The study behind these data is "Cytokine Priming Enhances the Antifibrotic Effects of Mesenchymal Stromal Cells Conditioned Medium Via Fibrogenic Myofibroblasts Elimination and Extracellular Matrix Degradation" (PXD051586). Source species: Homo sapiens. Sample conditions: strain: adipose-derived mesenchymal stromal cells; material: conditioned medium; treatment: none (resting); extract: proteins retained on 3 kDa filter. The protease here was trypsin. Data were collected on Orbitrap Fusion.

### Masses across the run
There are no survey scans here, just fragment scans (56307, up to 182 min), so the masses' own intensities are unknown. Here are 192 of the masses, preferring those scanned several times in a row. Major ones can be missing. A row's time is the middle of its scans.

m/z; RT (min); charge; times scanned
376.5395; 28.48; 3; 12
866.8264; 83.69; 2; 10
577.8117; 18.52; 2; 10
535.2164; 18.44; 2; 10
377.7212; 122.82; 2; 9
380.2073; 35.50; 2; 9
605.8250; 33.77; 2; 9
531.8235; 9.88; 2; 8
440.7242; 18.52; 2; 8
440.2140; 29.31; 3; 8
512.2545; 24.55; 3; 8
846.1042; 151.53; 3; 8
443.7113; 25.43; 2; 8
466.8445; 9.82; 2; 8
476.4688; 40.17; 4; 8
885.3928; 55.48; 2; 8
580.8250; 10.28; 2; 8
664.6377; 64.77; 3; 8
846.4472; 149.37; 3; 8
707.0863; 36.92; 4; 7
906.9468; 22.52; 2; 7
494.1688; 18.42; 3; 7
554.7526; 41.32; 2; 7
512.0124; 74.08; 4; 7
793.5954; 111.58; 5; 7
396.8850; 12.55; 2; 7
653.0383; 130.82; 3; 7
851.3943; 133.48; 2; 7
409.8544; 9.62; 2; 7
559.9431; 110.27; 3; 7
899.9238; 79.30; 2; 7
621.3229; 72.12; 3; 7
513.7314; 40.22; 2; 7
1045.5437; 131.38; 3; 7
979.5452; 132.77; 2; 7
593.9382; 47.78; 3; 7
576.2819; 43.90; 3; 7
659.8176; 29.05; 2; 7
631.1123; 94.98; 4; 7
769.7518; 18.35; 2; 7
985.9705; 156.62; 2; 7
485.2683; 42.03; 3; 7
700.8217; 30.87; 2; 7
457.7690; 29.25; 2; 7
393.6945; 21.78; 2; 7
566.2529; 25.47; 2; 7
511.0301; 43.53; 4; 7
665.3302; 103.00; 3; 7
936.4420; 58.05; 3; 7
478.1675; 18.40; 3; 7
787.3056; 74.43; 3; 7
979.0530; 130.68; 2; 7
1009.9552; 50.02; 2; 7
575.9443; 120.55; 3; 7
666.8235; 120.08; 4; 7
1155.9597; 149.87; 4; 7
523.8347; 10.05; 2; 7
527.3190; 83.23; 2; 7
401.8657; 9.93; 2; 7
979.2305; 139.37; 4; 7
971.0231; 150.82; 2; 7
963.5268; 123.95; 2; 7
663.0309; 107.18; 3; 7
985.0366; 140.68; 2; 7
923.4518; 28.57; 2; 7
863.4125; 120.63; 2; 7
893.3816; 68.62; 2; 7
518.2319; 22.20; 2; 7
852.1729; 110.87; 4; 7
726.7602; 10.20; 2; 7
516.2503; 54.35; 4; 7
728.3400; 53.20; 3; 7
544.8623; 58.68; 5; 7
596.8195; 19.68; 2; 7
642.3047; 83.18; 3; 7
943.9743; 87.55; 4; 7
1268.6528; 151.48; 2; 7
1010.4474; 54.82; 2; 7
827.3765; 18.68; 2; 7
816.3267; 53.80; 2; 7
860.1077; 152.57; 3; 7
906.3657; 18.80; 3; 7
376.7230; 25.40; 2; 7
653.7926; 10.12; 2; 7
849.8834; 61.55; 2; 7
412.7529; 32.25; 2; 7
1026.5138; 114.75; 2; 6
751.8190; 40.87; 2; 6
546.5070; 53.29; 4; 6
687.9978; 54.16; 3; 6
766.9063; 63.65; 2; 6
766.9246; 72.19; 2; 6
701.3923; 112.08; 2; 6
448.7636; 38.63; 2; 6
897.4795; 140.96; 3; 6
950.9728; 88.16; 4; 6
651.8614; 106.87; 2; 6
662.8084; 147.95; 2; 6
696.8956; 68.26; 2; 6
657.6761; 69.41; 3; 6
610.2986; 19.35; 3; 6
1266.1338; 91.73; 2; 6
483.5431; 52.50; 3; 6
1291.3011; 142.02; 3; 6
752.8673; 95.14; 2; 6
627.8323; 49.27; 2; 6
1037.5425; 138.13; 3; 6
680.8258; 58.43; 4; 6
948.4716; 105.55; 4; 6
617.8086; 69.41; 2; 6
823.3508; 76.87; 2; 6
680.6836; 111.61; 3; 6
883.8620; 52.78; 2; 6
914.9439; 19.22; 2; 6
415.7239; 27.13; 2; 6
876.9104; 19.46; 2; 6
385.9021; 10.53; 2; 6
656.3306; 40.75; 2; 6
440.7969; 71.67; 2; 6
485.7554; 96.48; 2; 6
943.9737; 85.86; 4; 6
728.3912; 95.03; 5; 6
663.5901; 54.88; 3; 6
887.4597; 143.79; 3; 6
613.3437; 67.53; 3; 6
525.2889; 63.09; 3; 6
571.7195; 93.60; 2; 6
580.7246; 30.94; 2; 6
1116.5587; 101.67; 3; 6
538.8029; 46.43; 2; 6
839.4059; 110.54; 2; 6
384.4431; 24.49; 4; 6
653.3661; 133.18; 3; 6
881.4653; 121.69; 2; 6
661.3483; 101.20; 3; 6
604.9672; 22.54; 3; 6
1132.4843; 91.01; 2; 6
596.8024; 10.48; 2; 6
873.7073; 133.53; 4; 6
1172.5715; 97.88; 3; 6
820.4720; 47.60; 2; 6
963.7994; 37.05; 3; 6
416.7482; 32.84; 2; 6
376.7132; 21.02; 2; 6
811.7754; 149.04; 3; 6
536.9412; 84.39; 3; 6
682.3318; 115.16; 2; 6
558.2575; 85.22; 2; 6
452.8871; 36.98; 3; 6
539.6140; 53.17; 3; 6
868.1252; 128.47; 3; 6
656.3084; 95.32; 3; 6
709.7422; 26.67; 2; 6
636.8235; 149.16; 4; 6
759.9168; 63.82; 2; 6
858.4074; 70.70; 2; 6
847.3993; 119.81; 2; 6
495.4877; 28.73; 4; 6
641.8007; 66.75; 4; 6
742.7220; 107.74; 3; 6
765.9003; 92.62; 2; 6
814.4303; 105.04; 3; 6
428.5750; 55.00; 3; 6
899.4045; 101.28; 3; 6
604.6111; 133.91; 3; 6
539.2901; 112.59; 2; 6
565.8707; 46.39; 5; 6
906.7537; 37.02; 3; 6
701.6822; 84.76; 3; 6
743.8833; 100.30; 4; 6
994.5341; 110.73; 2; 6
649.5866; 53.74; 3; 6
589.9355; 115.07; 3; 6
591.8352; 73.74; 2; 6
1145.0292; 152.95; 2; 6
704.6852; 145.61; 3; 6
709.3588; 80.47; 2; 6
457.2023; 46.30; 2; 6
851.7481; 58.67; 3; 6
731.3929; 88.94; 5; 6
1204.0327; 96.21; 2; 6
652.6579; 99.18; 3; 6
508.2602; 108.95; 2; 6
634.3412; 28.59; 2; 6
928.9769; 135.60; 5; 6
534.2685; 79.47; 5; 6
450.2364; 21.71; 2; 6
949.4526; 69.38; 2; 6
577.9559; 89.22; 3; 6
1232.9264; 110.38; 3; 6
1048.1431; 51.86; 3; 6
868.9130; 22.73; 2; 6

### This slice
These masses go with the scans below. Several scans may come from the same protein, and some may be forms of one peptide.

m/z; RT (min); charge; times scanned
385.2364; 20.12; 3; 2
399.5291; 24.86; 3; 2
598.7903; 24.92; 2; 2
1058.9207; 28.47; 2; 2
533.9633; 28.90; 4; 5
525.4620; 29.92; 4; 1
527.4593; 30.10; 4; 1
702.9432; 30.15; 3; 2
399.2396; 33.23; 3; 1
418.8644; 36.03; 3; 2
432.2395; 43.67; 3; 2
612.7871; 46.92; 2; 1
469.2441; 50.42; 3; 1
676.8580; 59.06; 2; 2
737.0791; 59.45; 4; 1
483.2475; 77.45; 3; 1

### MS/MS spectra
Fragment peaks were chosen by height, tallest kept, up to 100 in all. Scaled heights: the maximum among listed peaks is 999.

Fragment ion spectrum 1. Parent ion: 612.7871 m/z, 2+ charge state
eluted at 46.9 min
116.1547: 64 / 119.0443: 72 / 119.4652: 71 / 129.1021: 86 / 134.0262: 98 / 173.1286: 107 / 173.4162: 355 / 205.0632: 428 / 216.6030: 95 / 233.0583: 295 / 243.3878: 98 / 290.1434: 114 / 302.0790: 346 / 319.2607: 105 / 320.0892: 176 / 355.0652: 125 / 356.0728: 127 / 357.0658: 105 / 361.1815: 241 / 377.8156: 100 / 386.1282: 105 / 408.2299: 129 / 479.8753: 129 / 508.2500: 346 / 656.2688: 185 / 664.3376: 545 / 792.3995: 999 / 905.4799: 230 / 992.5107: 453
Top hit: C(+58.01)ASLQK(+27.99)FGER, probability 45%; alternatively C(+58.01)ASIQK(+27.99)FGER, probability 45%
Source protein: Albumin (ALB, P02769, Bos taurus), a common contaminant
Fragments explained for the leading candidate: 134.0262 = a1 | 205.0632 = a2 | 233.0583 = b2 | 302.0790 = b3-H2O | 320.0892 = b3 | 361.1815 = y3 | 508.2500 = y4 | 664.3376 = y5 | 792.3995 = y6 | 905.4799 = y7 | 992.5107 = y8

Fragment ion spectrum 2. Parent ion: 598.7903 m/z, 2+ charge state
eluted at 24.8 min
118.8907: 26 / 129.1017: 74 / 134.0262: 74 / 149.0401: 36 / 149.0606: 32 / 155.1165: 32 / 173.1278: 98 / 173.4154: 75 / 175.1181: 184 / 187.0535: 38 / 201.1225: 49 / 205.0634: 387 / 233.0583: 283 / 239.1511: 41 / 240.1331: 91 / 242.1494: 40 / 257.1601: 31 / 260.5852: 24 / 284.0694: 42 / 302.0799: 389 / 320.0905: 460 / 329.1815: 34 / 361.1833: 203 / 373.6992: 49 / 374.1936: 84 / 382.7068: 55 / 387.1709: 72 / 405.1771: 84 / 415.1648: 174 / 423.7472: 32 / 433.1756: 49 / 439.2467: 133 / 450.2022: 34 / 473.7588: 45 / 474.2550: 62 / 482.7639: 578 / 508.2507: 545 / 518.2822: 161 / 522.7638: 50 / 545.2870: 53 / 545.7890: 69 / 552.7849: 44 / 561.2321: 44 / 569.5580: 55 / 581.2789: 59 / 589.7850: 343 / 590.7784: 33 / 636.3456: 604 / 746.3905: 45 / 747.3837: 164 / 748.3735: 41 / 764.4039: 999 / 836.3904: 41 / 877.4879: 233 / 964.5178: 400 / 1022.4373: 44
Top hit: C(+58.01)ASLQKFGER, probability 50%; alternatively C(+58.01)ASIQKFGER, probability 50%
Source protein: Albumin (ALB, P02769, Bos taurus), a common contaminant
Fragments explained for the leading candidate: 134.0262 = a1 | 173.1278 = int. SL-CO | 175.1181 = y1 | 201.1225 = int. SL | 205.0634 = a2 | 233.0583 = b2 | 242.1494 = int. LQ | 257.1601 = int. QK | 302.0799 = b3-H2O | 320.0905 = b3 | 329.1815 = int. SLQ | 361.1833 = y3 | 373.6992 = y6-H2O^2+ | 374.1936 = y6-NH3^2+ | 382.7068 = y6^2+ | 405.1771 = a4 | 415.1648 = b4-H2O | 433.1756 = b4 | 439.2467 = y7^2+ | 473.7588 = y8-H2O^2+ | 474.2550 = y8-NH3^2+ | 482.7639 = y8^2+ | 508.2507 = y4 | 518.2822 = y9^2+ | 561.2321 = b5 | 589.7850 = prec-H2O^2+ | 636.3456 = y5 | 746.3905 = y6-H2O | 747.3837 = y6-NH3 | 764.4039 = y6 | 836.3904 = b7 | 877.4879 = y7 | 964.5178 = y8

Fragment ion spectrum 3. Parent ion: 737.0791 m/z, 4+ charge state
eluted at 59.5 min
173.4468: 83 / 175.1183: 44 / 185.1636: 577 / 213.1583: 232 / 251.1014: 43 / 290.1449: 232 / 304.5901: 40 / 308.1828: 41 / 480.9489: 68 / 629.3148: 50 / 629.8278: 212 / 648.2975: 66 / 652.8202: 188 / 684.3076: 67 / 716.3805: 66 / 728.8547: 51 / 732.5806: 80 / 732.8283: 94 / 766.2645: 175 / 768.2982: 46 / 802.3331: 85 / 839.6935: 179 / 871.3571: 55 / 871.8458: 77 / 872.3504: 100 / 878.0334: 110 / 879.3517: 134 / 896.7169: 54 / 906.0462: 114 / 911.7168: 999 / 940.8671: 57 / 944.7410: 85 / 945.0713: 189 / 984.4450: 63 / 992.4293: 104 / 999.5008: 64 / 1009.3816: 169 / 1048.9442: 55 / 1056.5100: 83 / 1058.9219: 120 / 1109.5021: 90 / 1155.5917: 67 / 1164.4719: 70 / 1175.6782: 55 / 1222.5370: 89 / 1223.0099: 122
Top hit: LVTDLTK(+58.01)VHKEC(+58.01)C(+58.01)HGDLLEC(+58.01)ADDR, probability 70%; alternatively other, probability 30%
Source protein: Albumin (ALB, P02769, Bos taurus), a common contaminant, if the peptide is right
Peaks accounted for: 175.1183 = y1 | 185.1636 = a2 | 213.1583 = b2 | 290.1449 = y2 | 732.5806 = prec-H2O^4+ | 732.8283 = prec-NH3^4+ | 766.2645 = y6 | 839.6935 = y20^3+ | 878.0334 = y21^3+ | 879.3517 = y7 | 911.7168 = y22^3+ | 940.8671 = y15^2+ | 944.7410 = y23^3+ | 945.0713 = y23^3+ iso1 | 992.4293 = y8 | 1009.3816 = y16^2+ | 1058.9219 = y17^2+ | 1164.4719 = y10 | 1175.6782 = b10-H2O

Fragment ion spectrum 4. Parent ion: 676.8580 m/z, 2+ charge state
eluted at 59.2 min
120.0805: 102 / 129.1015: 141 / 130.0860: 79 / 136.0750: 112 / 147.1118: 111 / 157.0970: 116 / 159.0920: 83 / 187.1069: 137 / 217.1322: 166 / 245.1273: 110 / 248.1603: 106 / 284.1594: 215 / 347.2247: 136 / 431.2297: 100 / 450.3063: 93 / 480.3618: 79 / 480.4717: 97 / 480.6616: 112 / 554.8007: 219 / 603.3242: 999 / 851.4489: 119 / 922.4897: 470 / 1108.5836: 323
Top hit: FPK(+58.01)AEFVEVTK, probability 75%; alternatively other, probability 25%
Source protein: Albumin (ALB, P02769, Bos taurus), a common contaminant, if the peptide is right
Peaks accounted for: 120.0805 = imm F | 129.1015 = y1-H2O | 130.0860 = y1-NH3 | 147.1118 = y1 | 217.1322 = a2 | 245.1273 = b2 | 248.1603 = y2 | 284.1594 = int. PK(+58.01) | 347.2247 = y3 | 431.2297 = b3 | 554.8007 = y9^2+ | 603.3242 = y10^2+ | 851.4489 = y7 | 922.4897 = y8 | 1108.5836 = y9

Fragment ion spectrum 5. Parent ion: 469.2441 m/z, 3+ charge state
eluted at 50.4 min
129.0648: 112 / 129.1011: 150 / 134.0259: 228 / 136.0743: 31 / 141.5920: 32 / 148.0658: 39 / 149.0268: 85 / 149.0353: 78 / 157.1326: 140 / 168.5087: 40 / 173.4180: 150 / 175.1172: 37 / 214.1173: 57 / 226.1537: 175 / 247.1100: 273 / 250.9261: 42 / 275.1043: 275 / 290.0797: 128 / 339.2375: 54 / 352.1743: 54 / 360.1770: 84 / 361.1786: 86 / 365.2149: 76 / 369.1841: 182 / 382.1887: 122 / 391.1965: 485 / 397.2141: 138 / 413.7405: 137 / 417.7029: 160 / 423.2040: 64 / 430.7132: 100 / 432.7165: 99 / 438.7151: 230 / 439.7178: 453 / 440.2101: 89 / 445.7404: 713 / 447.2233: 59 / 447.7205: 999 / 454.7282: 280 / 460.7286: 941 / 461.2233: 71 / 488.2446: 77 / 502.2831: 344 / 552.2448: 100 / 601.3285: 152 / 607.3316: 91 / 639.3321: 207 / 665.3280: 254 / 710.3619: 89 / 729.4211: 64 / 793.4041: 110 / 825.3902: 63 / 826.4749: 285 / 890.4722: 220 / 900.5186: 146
Top hit: GAC(+58.01)LLPKIETM(+15.99)R, probability 99%
Source protein: Albumin (ALB, P02769, Bos taurus), a common contaminant
Peaks accounted for: 129.0648 = b2 | 175.1172 = y1 | 290.0797 = b3 | 339.2375 = int. LPK | 365.2149 = y6-CH4SO^2+ | 397.2141 = y6^2+ | 413.7405 = y7-CH4SO^2+ | 423.2040 = y3 | 445.7404 = y7^2+ | 488.2446 = y4-CH4SO | 502.2831 = y8^2+ | 552.2448 = y4 | 601.3285 = y5-CH4SO | 607.3316 = y10-CH4SO^2+ | 639.3321 = y10^2+ | 665.3280 = y5 | 729.4211 = y6-CH4SO | 826.4749 = y7-CH4SO | 890.4722 = y7

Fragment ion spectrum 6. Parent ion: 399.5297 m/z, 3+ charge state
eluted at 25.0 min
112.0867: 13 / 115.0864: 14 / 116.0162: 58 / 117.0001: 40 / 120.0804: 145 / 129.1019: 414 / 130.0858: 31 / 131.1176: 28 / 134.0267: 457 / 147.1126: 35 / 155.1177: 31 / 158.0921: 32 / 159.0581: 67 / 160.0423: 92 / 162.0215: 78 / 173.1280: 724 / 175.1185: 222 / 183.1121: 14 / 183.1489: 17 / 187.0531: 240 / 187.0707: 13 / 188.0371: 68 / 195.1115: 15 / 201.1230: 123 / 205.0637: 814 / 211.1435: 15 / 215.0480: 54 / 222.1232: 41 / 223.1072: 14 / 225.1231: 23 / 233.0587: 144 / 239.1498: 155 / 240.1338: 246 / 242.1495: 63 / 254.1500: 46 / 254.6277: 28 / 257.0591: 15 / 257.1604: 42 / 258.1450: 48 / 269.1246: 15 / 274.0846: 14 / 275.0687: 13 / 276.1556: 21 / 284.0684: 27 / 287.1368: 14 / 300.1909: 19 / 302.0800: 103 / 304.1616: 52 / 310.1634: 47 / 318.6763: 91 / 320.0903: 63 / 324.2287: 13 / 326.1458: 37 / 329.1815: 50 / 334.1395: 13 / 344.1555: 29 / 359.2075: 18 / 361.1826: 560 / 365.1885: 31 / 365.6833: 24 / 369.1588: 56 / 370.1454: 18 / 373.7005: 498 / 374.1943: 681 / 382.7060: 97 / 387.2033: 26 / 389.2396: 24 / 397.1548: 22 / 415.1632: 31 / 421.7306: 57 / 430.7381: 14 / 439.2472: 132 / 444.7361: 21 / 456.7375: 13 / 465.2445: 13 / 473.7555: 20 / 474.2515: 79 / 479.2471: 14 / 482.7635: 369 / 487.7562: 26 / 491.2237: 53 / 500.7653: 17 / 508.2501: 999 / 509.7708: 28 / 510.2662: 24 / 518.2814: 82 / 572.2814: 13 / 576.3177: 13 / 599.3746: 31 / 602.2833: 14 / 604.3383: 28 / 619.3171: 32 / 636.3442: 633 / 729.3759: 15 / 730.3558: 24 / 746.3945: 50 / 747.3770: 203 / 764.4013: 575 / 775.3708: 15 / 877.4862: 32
Top hit: C(+58.01)ASLQKFGER, probability 50%; alternatively C(+58.01)ASIQKFGER, probability 50%
Source protein: Albumin (ALB, P02769, Bos taurus), a common contaminant
Fragments explained for the leading candidate: 112.0867 = imm R-NH3 | 120.0804 = imm F | 134.0267 = a1 | 158.0921 = y1-NH3 | 173.1280 = int. SL-CO | 175.1185 = y1 | 183.1121 = int. SL-H2O | 187.0707 = int. GE | 201.1230 = int. SL | 205.0637 = a2 | 215.0480 = b2-H2O | 233.0587 = b2 | 242.1495 = int. LQ | 254.6277 = y4^2+ | 257.1604 = int. QK | 287.1368 = y2-NH3 | 302.0800 = b3-H2O | 304.1616 = y2 | 310.1634 = y5-NH3^2+ | 318.6763 = y5^2+ | 320.0903 = b3 | 329.1815 = int. SLQ | 334.1395 = int. FGE | 344.1555 = y3-NH3 | 361.1826 = y3 | 373.7005 = y6-H2O^2+ | 374.1943 = y6-NH3^2+ | 382.7060 = y6^2+ | 415.1632 = b4-H2O | 430.7381 = y7-NH3^2+ | 439.2472 = y7^2+ | 473.7555 = y8-H2O^2+ | 474.2515 = y8-NH3^2+ | 482.7635 = y8^2+ | 491.2237 = y4-NH3 | 508.2501 = y4 | 509.7708 = y9-NH3^2+ | 518.2814 = y9^2+ | 619.3171 = y5-NH3 | 636.3442 = y5 | 746.3945 = y6-H2O | 747.3770 = y6-NH3 | 764.4013 = y6 | 877.4862 = y7

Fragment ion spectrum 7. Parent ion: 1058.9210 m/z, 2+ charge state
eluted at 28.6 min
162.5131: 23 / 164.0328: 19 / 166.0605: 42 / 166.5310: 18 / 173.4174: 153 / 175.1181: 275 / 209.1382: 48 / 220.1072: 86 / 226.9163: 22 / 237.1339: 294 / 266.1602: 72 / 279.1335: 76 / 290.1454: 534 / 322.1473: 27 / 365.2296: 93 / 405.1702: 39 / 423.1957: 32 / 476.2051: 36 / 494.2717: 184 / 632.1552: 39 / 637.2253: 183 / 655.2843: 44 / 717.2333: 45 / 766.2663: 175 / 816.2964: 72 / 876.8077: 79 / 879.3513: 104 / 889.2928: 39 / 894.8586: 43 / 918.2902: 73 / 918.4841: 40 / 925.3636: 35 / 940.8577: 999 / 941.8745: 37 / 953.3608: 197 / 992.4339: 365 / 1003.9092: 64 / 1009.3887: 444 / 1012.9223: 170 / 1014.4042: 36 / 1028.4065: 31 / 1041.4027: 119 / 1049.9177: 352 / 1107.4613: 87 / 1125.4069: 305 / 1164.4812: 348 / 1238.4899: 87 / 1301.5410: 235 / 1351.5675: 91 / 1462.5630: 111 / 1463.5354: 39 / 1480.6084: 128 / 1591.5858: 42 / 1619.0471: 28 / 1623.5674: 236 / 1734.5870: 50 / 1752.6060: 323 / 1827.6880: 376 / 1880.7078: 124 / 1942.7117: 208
Top hit: VHKEC(+58.01)C(+58.01)HGDLLEC(+58.01)ADDR, probability 99%
Source protein: Albumin (ALB, P02769, Bos taurus), a common contaminant
Peaks accounted for: 175.1181 = y1 | 209.1382 = a2 | 237.1339 = b2 | 266.1602 = int. HK | 290.1454 = y2 | 365.2296 = b3 | 405.1702 = y3 | 423.1957 = int. HGDL | 476.2051 = y4 | 494.2717 = b4 | 637.2253 = y5 | 655.2843 = b5 | 766.2663 = y6 | 816.2964 = b6 | 876.8077 = y14^2+ | 879.3513 = y7 | 925.3636 = a7 | 940.8577 = y15^2+ | 953.3608 = b7 | 992.4339 = y8 | 1009.3887 = y16^2+ | 1049.9177 = prec-H2O^2+ | 1107.4613 = y9 | 1125.4069 = b9 | 1164.4812 = y10 | 1238.4899 = b10 | 1301.5410 = y11 | 1351.5675 = b11 | 1462.5630 = y12 | 1480.6084 = b12 | 1623.5674 = y13 | 1734.5870 = y14-H2O | 1752.6060 = y14 | 1827.6880 = b15 | 1880.7078 = y15 | 1942.7117 = b16

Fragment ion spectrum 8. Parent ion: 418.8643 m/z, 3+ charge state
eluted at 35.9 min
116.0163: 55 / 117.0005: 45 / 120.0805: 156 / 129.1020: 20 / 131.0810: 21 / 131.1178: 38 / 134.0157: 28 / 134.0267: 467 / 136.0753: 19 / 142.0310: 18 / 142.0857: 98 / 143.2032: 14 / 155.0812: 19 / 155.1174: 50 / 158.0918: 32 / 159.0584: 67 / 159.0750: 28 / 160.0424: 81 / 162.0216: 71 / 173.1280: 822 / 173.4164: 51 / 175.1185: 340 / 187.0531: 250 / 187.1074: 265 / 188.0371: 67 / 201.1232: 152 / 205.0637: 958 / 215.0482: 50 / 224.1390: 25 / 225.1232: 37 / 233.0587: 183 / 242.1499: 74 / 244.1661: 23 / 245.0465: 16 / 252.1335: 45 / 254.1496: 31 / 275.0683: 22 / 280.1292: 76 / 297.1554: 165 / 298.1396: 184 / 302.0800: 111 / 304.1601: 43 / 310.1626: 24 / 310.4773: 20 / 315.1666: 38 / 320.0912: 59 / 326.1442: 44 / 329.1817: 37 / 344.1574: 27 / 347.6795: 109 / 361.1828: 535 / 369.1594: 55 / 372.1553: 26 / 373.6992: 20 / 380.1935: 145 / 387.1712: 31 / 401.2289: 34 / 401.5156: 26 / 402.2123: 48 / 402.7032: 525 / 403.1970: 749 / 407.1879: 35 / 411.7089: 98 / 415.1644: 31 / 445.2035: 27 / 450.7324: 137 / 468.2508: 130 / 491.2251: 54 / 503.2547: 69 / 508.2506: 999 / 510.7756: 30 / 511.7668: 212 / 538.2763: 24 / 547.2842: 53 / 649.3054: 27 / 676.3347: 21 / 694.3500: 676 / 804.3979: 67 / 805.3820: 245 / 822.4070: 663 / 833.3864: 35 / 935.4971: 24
Top hit: C(+58.01)ASLQK(+58.01)FGER, probability 35%; alternatively C(+58.01)ASIQK(+58.01)FGER, probability 35%; alternatively other, probability 30%
Source protein: Albumin (ALB, P02769, Bos taurus), a common contaminant, if the peptide is right
Fragments explained for the leading candidate: 120.0805 = imm F | 131.0810 = int. AS-CO | 134.0267 = a1 | 158.0918 = y1-NH3 | 159.0750 = int. AS | 173.1280 = int. SL-CO | 175.1185 = y1 | 201.1232 = int. SL | 205.0637 = a2 | 215.0482 = b2-H2O | 233.0587 = b2 | 242.1499 = int. LQ | 302.0800 = b3-H2O | 304.1601 = y2 | 315.1666 = int. QK(+58.01) | 320.0912 = b3 | 329.1817 = int. SLQ | 344.1574 = y3-NH3 | 347.6795 = y5^2+ | 361.1828 = y3 | 402.7032 = y6-H2O^2+ | 403.1970 = y6-NH3^2+ | 411.7089 = y6^2+ | 415.1644 = b4-H2O | 468.2508 = y7^2+ | 491.2251 = y4-NH3 | 503.2547 = y8-NH3^2+ | 508.2506 = y4 | 511.7668 = y8^2+ | 538.2763 = y9-H2O^2+ | 547.2842 = y9^2+ | 676.3347 = y5-H2O | 694.3500 = y5 | 804.3979 = y6-H2O | 805.3820 = y6-NH3 | 822.4070 = y6 | 935.4971 = y7

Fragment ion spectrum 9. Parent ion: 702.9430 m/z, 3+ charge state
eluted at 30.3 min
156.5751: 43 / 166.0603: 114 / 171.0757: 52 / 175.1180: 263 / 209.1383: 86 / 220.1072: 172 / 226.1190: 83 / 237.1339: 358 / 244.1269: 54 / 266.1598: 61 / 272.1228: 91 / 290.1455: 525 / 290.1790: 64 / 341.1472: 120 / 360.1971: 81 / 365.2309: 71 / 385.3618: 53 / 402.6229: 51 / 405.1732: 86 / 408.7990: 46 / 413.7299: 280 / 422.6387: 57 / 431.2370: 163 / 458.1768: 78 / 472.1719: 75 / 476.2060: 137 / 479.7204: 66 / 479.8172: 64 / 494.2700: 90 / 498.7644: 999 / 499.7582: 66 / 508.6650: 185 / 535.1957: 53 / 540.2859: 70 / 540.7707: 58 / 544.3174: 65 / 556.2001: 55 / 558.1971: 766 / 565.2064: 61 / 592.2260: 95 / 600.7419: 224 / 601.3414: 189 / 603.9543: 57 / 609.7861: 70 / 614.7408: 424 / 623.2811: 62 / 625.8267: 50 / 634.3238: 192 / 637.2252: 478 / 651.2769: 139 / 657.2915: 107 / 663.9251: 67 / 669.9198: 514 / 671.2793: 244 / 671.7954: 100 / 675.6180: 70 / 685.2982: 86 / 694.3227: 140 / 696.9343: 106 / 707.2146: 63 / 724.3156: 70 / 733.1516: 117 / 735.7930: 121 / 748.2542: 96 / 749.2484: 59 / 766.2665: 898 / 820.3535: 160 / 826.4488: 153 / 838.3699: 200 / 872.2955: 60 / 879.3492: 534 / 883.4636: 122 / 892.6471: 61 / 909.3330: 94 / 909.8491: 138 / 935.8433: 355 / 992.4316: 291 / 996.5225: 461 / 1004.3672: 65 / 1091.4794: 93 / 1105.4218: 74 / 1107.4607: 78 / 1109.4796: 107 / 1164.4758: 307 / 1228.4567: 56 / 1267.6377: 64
Against scan 7, the neutral mass is about 10.02 Da lighter. Shared peaks include that scan's y3, y4, y5, y6, y7, y8, y9 and y10. Shifted by that mass, divided by the ion's charge: that scan's b10 to 1228.4567, y15^2+ to 935.8433, y16^2+ to 1004.3672.
Top hit: VHKEC(+47.98)C(+58.01)HGDLLEC(+58.01)ADDR, probability 90%
Source protein: Albumin (ALB, P02769, Bos taurus), a common contaminant
Peaks accounted for: 175.1180 = y1 | 209.1383 = a2 | 237.1339 = b2 | 266.1598 = int. HK | 290.1455 = y2 | 365.2309 = b3 | 405.1732 = y3 | 472.1719 = b7^2+ | 476.2060 = y4 | 494.2700 = b4 | 558.1971 = b9^2+ | 614.7408 = b10^2+ | 637.2252 = y5 | 651.2769 = y11^2+ | 669.9198 = y16^3+ | 671.2793 = b11^2+ | 696.9343 = prec-H2O^3+ | 735.7930 = b12^2+ | 748.2542 = y6-H2O | 749.2484 = y6-NH3 | 766.2665 = y6 | 879.3492 = y7 | 909.3330 = b15^2+ | 935.8433 = y15^2+ | 992.4316 = y8 | 1004.3672 = y16^2+ | 1107.4607 = y9 | 1164.4758 = y10 | 1228.4567 = b10

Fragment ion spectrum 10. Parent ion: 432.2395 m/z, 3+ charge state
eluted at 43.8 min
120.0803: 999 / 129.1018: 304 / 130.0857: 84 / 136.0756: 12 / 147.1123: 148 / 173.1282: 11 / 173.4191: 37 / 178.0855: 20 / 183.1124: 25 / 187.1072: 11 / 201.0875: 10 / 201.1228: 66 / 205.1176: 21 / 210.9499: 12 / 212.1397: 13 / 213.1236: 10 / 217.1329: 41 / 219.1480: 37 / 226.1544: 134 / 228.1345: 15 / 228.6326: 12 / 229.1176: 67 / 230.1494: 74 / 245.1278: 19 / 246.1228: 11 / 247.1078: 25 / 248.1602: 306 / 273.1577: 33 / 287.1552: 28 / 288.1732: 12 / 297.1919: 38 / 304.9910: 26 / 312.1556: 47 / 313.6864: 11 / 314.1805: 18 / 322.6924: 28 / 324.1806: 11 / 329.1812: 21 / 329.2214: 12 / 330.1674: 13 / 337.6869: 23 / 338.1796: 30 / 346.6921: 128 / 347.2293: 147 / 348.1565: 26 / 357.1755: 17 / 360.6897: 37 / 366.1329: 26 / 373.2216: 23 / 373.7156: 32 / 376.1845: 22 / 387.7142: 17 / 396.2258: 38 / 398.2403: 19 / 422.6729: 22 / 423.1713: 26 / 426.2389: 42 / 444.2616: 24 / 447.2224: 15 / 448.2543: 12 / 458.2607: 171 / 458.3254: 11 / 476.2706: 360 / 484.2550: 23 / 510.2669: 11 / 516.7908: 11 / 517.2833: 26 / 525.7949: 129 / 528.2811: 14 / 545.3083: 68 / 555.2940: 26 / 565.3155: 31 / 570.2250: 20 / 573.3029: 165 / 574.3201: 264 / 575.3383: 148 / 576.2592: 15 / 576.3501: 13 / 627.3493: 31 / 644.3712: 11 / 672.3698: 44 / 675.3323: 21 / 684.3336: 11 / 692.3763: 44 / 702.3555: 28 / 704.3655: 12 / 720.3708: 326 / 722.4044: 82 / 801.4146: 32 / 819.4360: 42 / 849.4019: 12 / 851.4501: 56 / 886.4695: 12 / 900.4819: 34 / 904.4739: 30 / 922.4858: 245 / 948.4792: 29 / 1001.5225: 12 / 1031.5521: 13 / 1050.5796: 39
Top hit: FPKAEFVEVTK, probability 99%
Source protein: Albumin (ALB, P02769, Bos taurus), a common contaminant
Peaks accounted for: 120.0803 = imm F | 129.1018 = y1-H2O | 130.0857 = y1-NH3 | 147.1123 = y1 | 173.1282 = int. VT-CO | 183.1124 = int. VT-H2O | 201.0875 = int. AE | 201.1228 = int. VT | 217.1329 = a2 | 226.1544 = int. PK | 229.1176 = int. VE | 230.1494 = y2-H2O | 245.1278 = b2 | 248.1602 = y2 | 287.1552 = b5^2+ | 288.1732 = y5^2+ | 297.1919 = int. PKA | 312.1556 = int. EVT-H2O | 329.1812 = int. KAE | 329.2214 = y3-H2O | 330.1674 = int. EVT | 347.2293 = y3 | 348.1565 = int. AEF | 360.6897 = b6^2+ | 373.2216 = b3 | 376.1845 = int. EFV | 426.2389 = prec-H2O^3+ | 444.2616 = b4 | 447.2224 = int. AEFV | 458.2607 = y4-H2O | 476.2706 = y4 | 516.7908 = y9-H2O^2+ | 517.2833 = y9-NH3^2+ | 525.7949 = y9^2+ | 545.3083 = a5 | 555.2940 = b5-H2O | 565.3155 = y10-H2O^2+ | 573.3029 = b5 | 574.3201 = y10^2+ | 575.3383 = y5 | 672.3698 = int. PKAEFV | 692.3763 = a6 | 702.3555 = b6-H2O | 720.3708 = b6 | 722.4044 = y6 | 819.4360 = b7 | 851.4501 = y7 | 904.4739 = y8-H2O | 922.4858 = y8 | 948.4792 = b8 | 1050.5796 = y9

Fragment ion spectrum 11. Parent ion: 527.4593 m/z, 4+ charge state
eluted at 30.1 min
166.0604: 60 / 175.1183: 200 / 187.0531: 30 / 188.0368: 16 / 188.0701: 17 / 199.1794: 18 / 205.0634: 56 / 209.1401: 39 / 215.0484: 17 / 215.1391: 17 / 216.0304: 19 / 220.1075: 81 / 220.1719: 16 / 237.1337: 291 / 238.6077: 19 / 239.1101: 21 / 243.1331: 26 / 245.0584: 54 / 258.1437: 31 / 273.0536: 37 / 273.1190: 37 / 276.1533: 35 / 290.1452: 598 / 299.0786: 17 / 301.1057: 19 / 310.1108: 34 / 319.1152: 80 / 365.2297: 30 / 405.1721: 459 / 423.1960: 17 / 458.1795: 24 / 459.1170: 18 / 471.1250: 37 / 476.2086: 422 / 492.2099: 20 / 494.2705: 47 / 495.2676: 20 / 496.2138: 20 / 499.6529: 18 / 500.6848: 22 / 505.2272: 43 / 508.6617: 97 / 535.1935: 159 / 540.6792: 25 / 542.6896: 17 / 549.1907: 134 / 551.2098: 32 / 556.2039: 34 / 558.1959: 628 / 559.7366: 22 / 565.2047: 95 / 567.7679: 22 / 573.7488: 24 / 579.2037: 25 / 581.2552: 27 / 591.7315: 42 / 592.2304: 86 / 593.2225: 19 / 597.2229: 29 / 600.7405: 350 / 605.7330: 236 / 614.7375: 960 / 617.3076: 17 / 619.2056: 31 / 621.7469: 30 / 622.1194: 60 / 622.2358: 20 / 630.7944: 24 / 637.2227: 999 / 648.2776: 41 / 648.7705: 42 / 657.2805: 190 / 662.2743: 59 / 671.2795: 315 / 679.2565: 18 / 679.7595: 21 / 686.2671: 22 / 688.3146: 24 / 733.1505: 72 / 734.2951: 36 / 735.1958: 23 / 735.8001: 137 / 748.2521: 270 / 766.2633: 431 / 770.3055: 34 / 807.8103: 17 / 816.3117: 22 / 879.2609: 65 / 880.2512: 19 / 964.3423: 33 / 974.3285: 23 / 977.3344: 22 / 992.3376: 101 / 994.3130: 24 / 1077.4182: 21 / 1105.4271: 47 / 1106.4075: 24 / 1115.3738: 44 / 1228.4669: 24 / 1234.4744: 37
Same neutral mass as scan 9, at another charge and at about the same time. The peaks in common include scan 9's b11^2+, b12^2+, y1, y2, y3, y4, y5 and y6.
Top hit: VHKEC(+47.98)C(+58.01)HGDLLEC(+58.01)ADDR, probability 85%; alternatively other, probability 15%
Source protein: Albumin (ALB, P02769, Bos taurus), a common contaminant
Peaks accounted for: 175.1183 = y1 | 209.1401 = a2 | 215.1391 = int. LE-CO | 237.1337 = b2 | 238.6077 = y4^2+ | 243.1331 = int. LE | 258.1437 = int. KE | 273.1190 = y2-NH3 | 290.1452 = y2 | 299.0786 = int. C(+58.01)H | 310.1108 = y5-H2O^2+ | 319.1152 = y5^2+ | 365.2297 = b3 | 405.1721 = y3 | 423.1960 = int. HGDL | 471.1250 = int. C(+58.01)HGD | 476.2086 = y4 | 494.2705 = b4 | 500.6848 = b8^2+ | 549.1907 = b9-H2O^2+ | 558.1959 = b9^2+ | 605.7330 = b10-H2O^2+ | 614.7375 = b10^2+ | 619.2056 = y5-H2O | 637.2227 = y5 | 662.2743 = b11-H2O^2+ | 671.2795 = b11^2+ | 735.8001 = b12^2+ | 748.2521 = y6-H2O | 766.2633 = y6 | 816.3117 = b13^2+ | 1228.4669 = b10

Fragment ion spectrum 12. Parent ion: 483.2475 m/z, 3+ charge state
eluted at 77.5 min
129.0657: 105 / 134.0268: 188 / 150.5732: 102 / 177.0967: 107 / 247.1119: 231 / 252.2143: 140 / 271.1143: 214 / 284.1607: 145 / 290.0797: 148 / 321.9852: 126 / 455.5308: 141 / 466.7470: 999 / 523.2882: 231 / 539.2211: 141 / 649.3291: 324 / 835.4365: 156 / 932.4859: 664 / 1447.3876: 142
Against scan 5, this peptide measures about 42.01 Da heavier. Shared peaks include scan 5's b2 and b3. Moved by the same mass, divided by the ion's charge: that scan's y7 to 932.4859, y7^2+ to 466.7470, y8^2+ to 523.2882.
Top hit: GAC(+58.01)LLPK(+58.01)IETMR, probability 75%; alternatively other, probability 25%
Source protein: Albumin (ALB, P02769, Bos taurus), a common contaminant, if the peptide is right
Peaks accounted for: 129.0657 = b2 | 284.1607 = int. PK(+58.01) | 290.0797 = b3 | 466.7470 = y7^2+ | 523.2882 = y8^2+ | 649.3291 = y5 | 835.4365 = y6 | 932.4859 = y7

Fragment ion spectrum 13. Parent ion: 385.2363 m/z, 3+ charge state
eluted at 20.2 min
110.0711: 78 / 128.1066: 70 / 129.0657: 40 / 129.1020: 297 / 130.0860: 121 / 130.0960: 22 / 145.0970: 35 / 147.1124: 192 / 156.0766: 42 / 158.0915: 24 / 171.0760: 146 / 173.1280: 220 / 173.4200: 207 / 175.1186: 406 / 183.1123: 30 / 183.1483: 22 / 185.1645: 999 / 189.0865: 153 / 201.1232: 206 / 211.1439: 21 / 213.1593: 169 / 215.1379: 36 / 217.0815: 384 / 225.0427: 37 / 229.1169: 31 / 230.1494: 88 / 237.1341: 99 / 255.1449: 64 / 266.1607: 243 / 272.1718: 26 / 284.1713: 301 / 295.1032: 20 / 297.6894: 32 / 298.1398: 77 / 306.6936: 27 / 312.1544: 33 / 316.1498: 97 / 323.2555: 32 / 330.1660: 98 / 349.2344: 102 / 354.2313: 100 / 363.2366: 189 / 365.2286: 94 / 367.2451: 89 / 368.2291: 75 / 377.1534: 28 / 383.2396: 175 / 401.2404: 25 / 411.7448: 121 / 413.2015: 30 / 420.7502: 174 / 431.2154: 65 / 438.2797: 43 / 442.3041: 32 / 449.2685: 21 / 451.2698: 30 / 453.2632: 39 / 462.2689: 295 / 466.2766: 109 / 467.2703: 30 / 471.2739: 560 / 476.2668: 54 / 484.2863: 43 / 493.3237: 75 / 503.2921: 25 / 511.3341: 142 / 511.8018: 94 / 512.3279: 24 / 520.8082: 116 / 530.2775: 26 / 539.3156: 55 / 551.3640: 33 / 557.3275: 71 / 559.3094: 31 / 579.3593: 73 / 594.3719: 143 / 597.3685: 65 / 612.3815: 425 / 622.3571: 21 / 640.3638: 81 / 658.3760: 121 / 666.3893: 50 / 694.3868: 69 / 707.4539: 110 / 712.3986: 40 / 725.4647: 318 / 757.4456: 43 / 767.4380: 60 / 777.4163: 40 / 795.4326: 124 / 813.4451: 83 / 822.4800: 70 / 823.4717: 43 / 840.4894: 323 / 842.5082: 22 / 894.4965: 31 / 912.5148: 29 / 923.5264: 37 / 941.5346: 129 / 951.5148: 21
Top hit: LVTDLTKVHK, probability 99%
Source protein: Albumin (ALB, P02769, Bos taurus), a common contaminant
Peaks accounted for: 110.0711 = imm H | 129.1020 = y1-H2O | 130.0860 = y1-NH3 | 147.1124 = y1 | 173.1280 = int. VT-CO | 183.1123 = int. VT-H2O | 185.1645 = a2 | 189.0865 = int. TD-CO | 201.1232 = int. VT | 213.1593 = b2 | 215.1379 = int. LT | 217.0815 = int. TD | 229.1169 = int. DL | 230.1494 = int. TK | 237.1341 = int. VH | 266.1607 = y2-H2O | 284.1713 = y2 | 297.6894 = y5-H2O^2+ | 298.1398 = int. VTD-H2O | 306.6936 = y5^2+ | 312.1544 = int. TDL-H2O | 316.1498 = int. VTD | 330.1660 = int. TDL | 354.2313 = y6-H2O^2+ | 363.2366 = y6^2+ | 365.2286 = y3-H2O | 383.2396 = y3 | 411.7448 = y7-H2O^2+ | 420.7502 = y7^2+ | 431.2154 = int. TDLT | 442.3041 = int. LTKV | 462.2689 = y8-H2O^2+ | 466.2766 = int. TKVH | 471.2739 = y8^2+ | 493.3237 = y4-H2O | 511.3341 = y4 | 511.8018 = y9-H2O^2+ | 520.8082 = y9^2+ | 594.3719 = y5-H2O | 612.3815 = y5 | 707.4539 = y6-H2O | 725.4647 = y6 | 822.4800 = y7-H2O | 823.4717 = y7-NH3 | 840.4894 = y7 | 923.5264 = y8-H2O | 941.5346 = y8

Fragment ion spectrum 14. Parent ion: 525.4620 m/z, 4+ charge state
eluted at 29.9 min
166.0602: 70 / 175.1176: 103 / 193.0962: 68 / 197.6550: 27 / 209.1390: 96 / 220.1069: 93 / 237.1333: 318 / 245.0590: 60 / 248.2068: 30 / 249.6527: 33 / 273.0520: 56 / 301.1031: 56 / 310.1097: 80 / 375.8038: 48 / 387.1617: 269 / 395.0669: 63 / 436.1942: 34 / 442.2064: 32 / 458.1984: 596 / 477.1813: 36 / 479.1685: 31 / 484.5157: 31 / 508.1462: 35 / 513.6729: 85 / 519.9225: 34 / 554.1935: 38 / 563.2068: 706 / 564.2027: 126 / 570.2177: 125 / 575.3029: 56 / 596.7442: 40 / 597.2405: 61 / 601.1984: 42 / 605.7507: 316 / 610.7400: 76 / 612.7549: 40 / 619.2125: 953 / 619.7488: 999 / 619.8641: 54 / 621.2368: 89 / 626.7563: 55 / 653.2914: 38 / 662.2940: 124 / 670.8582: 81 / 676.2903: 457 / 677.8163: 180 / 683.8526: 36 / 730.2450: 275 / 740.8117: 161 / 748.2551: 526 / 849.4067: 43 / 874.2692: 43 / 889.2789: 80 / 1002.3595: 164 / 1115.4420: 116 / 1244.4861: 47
Top hit: VHKEC(+58.01)C(+58.01)HGDLLEC(+58.01)AD(-18.01)DR, probability 45%; alternatively VHKEC(+58.01)C(+58.01)HGDLLEC(+58.01)ADD(-18.01)R, probability 45%
Source protein: Albumin (ALB, P02769, Bos taurus), a common contaminant
Fragments explained for the leading candidate: 175.1176 = y1 | 209.1390 = a2 | 237.1333 = b2 | 301.1031 = y5-H2O^2+ | 310.1097 = y5^2+ | 375.8038 = b9^3+ | 387.1617 = y3 | 458.1984 = y4 | 477.1813 = b7^2+ | 563.2068 = b9^2+ | 601.1984 = y5-H2O | 610.7400 = b10-H2O^2+ | 619.2125 = y5 | 619.7488 = b10^2+ | 676.2903 = b11^2+ | 730.2450 = y6-H2O | 740.8117 = b12^2+ | 748.2551 = y6

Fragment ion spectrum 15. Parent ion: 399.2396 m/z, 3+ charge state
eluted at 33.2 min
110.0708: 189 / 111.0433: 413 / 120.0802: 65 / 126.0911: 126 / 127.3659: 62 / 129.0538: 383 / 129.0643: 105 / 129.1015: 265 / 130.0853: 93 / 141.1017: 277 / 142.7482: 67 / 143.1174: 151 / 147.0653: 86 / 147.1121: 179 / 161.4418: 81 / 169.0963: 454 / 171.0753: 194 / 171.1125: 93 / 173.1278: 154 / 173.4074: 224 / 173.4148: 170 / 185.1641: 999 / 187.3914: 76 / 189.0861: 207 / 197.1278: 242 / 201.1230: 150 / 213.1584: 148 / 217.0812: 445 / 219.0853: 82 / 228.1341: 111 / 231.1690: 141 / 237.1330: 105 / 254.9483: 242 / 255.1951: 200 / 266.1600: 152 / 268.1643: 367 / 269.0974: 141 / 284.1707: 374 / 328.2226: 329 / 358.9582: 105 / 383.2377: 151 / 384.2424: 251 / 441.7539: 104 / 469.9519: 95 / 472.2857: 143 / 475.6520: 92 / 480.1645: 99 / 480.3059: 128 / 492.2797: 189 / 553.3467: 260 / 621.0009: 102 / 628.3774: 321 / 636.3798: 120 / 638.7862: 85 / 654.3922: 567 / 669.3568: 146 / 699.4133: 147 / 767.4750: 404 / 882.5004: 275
Relative to scan 13, the neutral mass is about 42.01 Da heavier. The peaks in common include that scan's b2, y1, y2 and y3. Moved by the same mass, divided by the ion's charge: that scan's y4 to 553.3467, y5 to 654.3922, y6 to 767.4750, y6^2+ to 384.2424, y7 to 882.5004.
Top hit: LVTDLTK(+42.01)VHK, probability 90%
Source protein: Albumin (ALB, P02769, Bos taurus), a common contaminant
Peaks accounted for: 110.0708 = imm H | 126.0911 = imm K(ac)-NH3 | 129.1015 = y1-H2O | 130.0853 = y1-NH3 | 143.1174 = imm K(ac) | 147.1121 = y1 | 185.1641 = a2 | 213.1584 = b2 | 266.1600 = y2-H2O | 284.1707 = y2 | 383.2377 = y3 | 384.2424 = y6^2+ | 441.7539 = y7^2+ | 492.2797 = y8^2+ | 553.3467 = y4 | 636.3798 = y5-H2O | 654.3922 = y5 | 767.4750 = y6 | 882.5004 = y7

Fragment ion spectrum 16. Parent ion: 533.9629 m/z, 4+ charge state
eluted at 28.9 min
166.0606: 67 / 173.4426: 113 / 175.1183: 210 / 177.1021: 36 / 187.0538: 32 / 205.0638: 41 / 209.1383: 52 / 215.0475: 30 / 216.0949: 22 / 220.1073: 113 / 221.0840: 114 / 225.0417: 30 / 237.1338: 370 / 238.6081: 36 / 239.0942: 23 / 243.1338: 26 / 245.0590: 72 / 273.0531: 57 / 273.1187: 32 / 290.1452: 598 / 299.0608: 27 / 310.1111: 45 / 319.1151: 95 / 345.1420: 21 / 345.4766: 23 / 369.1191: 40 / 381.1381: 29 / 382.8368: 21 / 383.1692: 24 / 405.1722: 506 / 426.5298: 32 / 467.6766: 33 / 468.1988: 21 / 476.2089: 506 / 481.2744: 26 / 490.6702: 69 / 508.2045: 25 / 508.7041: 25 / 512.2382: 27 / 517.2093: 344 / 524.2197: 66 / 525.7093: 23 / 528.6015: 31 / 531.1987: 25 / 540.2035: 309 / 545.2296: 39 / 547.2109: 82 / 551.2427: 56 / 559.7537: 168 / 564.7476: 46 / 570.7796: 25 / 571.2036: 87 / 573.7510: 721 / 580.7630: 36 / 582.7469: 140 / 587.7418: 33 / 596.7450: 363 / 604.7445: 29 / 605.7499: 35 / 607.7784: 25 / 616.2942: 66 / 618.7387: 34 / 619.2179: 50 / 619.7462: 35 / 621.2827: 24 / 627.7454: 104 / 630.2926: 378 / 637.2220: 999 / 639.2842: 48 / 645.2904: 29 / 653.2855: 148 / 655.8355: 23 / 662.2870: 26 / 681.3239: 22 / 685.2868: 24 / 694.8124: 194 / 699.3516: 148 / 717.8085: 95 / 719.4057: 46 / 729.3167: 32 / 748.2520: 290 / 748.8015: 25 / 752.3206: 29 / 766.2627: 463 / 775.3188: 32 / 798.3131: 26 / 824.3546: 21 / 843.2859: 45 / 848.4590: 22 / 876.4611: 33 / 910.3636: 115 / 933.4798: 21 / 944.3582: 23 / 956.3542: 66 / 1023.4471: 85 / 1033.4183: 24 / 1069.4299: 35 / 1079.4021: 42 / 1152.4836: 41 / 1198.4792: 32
Relative to scan 7, the neutral mass is about 16.00 Da heavier. The peaks in common include that scan's b2, y1, y2, y3, y4, y5 and y6.
Top hit: VHKEC(+58.01)C(+58.01)H(+15.99)GDLLEC(+58.01)ADDR, probability 70%; alternatively other, probability 30%
Source protein: Albumin (ALB, P02769, Bos taurus), a common contaminant, if the peptide is right
Peaks accounted for: 175.1183 = y1 | 209.1383 = a2 | 237.1338 = b2 | 238.6081 = y4^2+ | 243.1338 = int. LE | 273.1187 = y2-NH3 | 290.1452 = y2 | 310.1111 = y5-H2O^2+ | 319.1151 = y5^2+ | 381.1381 = b9^3+ | 405.1722 = y3 | 476.2089 = y4 | 545.2296 = y9-H2O^2+ | 571.2036 = b9^2+ | 582.7469 = y10^2+ | 618.7387 = b10-H2O^2+ | 619.2179 = y5-H2O | 627.7454 = b10^2+ | 637.2220 = y5 | 748.2520 = y6-H2O | 748.8015 = b12^2+ | 766.2627 = y6

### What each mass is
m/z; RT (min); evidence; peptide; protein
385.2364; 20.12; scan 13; LVTDLTKVHK; ALB of Bos taurus, a contaminant
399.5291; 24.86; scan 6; C(+58.01)ASLQKFGER (I or L uncertain); ALB of Bos taurus, a contaminant
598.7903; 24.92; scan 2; C(+58.01)ASLQKFGER (I or L uncertain); ALB of Bos taurus, a contaminant
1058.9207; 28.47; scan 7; VHKEC(+58.01)C(+58.01)HGDLLEC(+58.01)ADDR; ALB of Bos taurus, a contaminant
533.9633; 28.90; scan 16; VHKEC(+58.01)C(+58.01)H(+15.99)GDLLEC(+58.01)ADDR (uncertain); ALB of Bos taurus, a contaminant, if the peptide is right
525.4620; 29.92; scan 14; VHKEC(+58.01)C(+58.01)HGDLLEC(+58.01)AD(-18.01)DR (site uncertain); ALB of Bos taurus, a contaminant
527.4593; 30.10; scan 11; VHKEC(+47.98)C(+58.01)HGDLLEC(+58.01)ADDR; ALB of Bos taurus, a contaminant
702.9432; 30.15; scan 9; VHKEC(+47.98)C(+58.01)HGDLLEC(+58.01)ADDR; ALB of Bos taurus, a contaminant
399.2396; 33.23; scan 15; LVTDLTK(+42.01)VHK; ALB of Bos taurus, a contaminant
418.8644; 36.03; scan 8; C(+58.01)ASLQK(+58.01)FGER (only a guess); ALB of Bos taurus, a contaminant, if the peptide is right
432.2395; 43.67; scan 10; FPKAEFVEVTK; ALB of Bos taurus, a contaminant
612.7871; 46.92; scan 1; C(+58.01)ASLQK(+27.99)FGER (I or L uncertain); ALB of Bos taurus, a contaminant
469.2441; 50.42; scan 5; GAC(+58.01)LLPKIETM(+15.99)R; ALB of Bos taurus, a contaminant
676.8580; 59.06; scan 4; FPK(+58.01)AEFVEVTK (uncertain); ALB of Bos taurus, a contaminant, if the peptide is right
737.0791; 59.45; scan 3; LVTDLTK(+58.01)VHKEC(+58.01)C(+58.01)HGDLLEC(+58.01)ADDR (uncertain); ALB of Bos taurus, a contaminant, if the peptide is right
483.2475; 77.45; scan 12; GAC(+58.01)LLPK(+58.01)IETMR (uncertain); ALB of Bos taurus, a contaminant, if the peptide is right

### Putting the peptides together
- Scans 1, 2, 5, 6, 7, 9, 10, 11, 13, 14 and 15: 5 peptides of Albumin (ALB, P02769, Bos taurus), a common contaminant. These scans cover residues 198-209, 223-232 and 246-280 of its 607 residues. Scans 3, 4, 8, 12 and 16 may belong here too.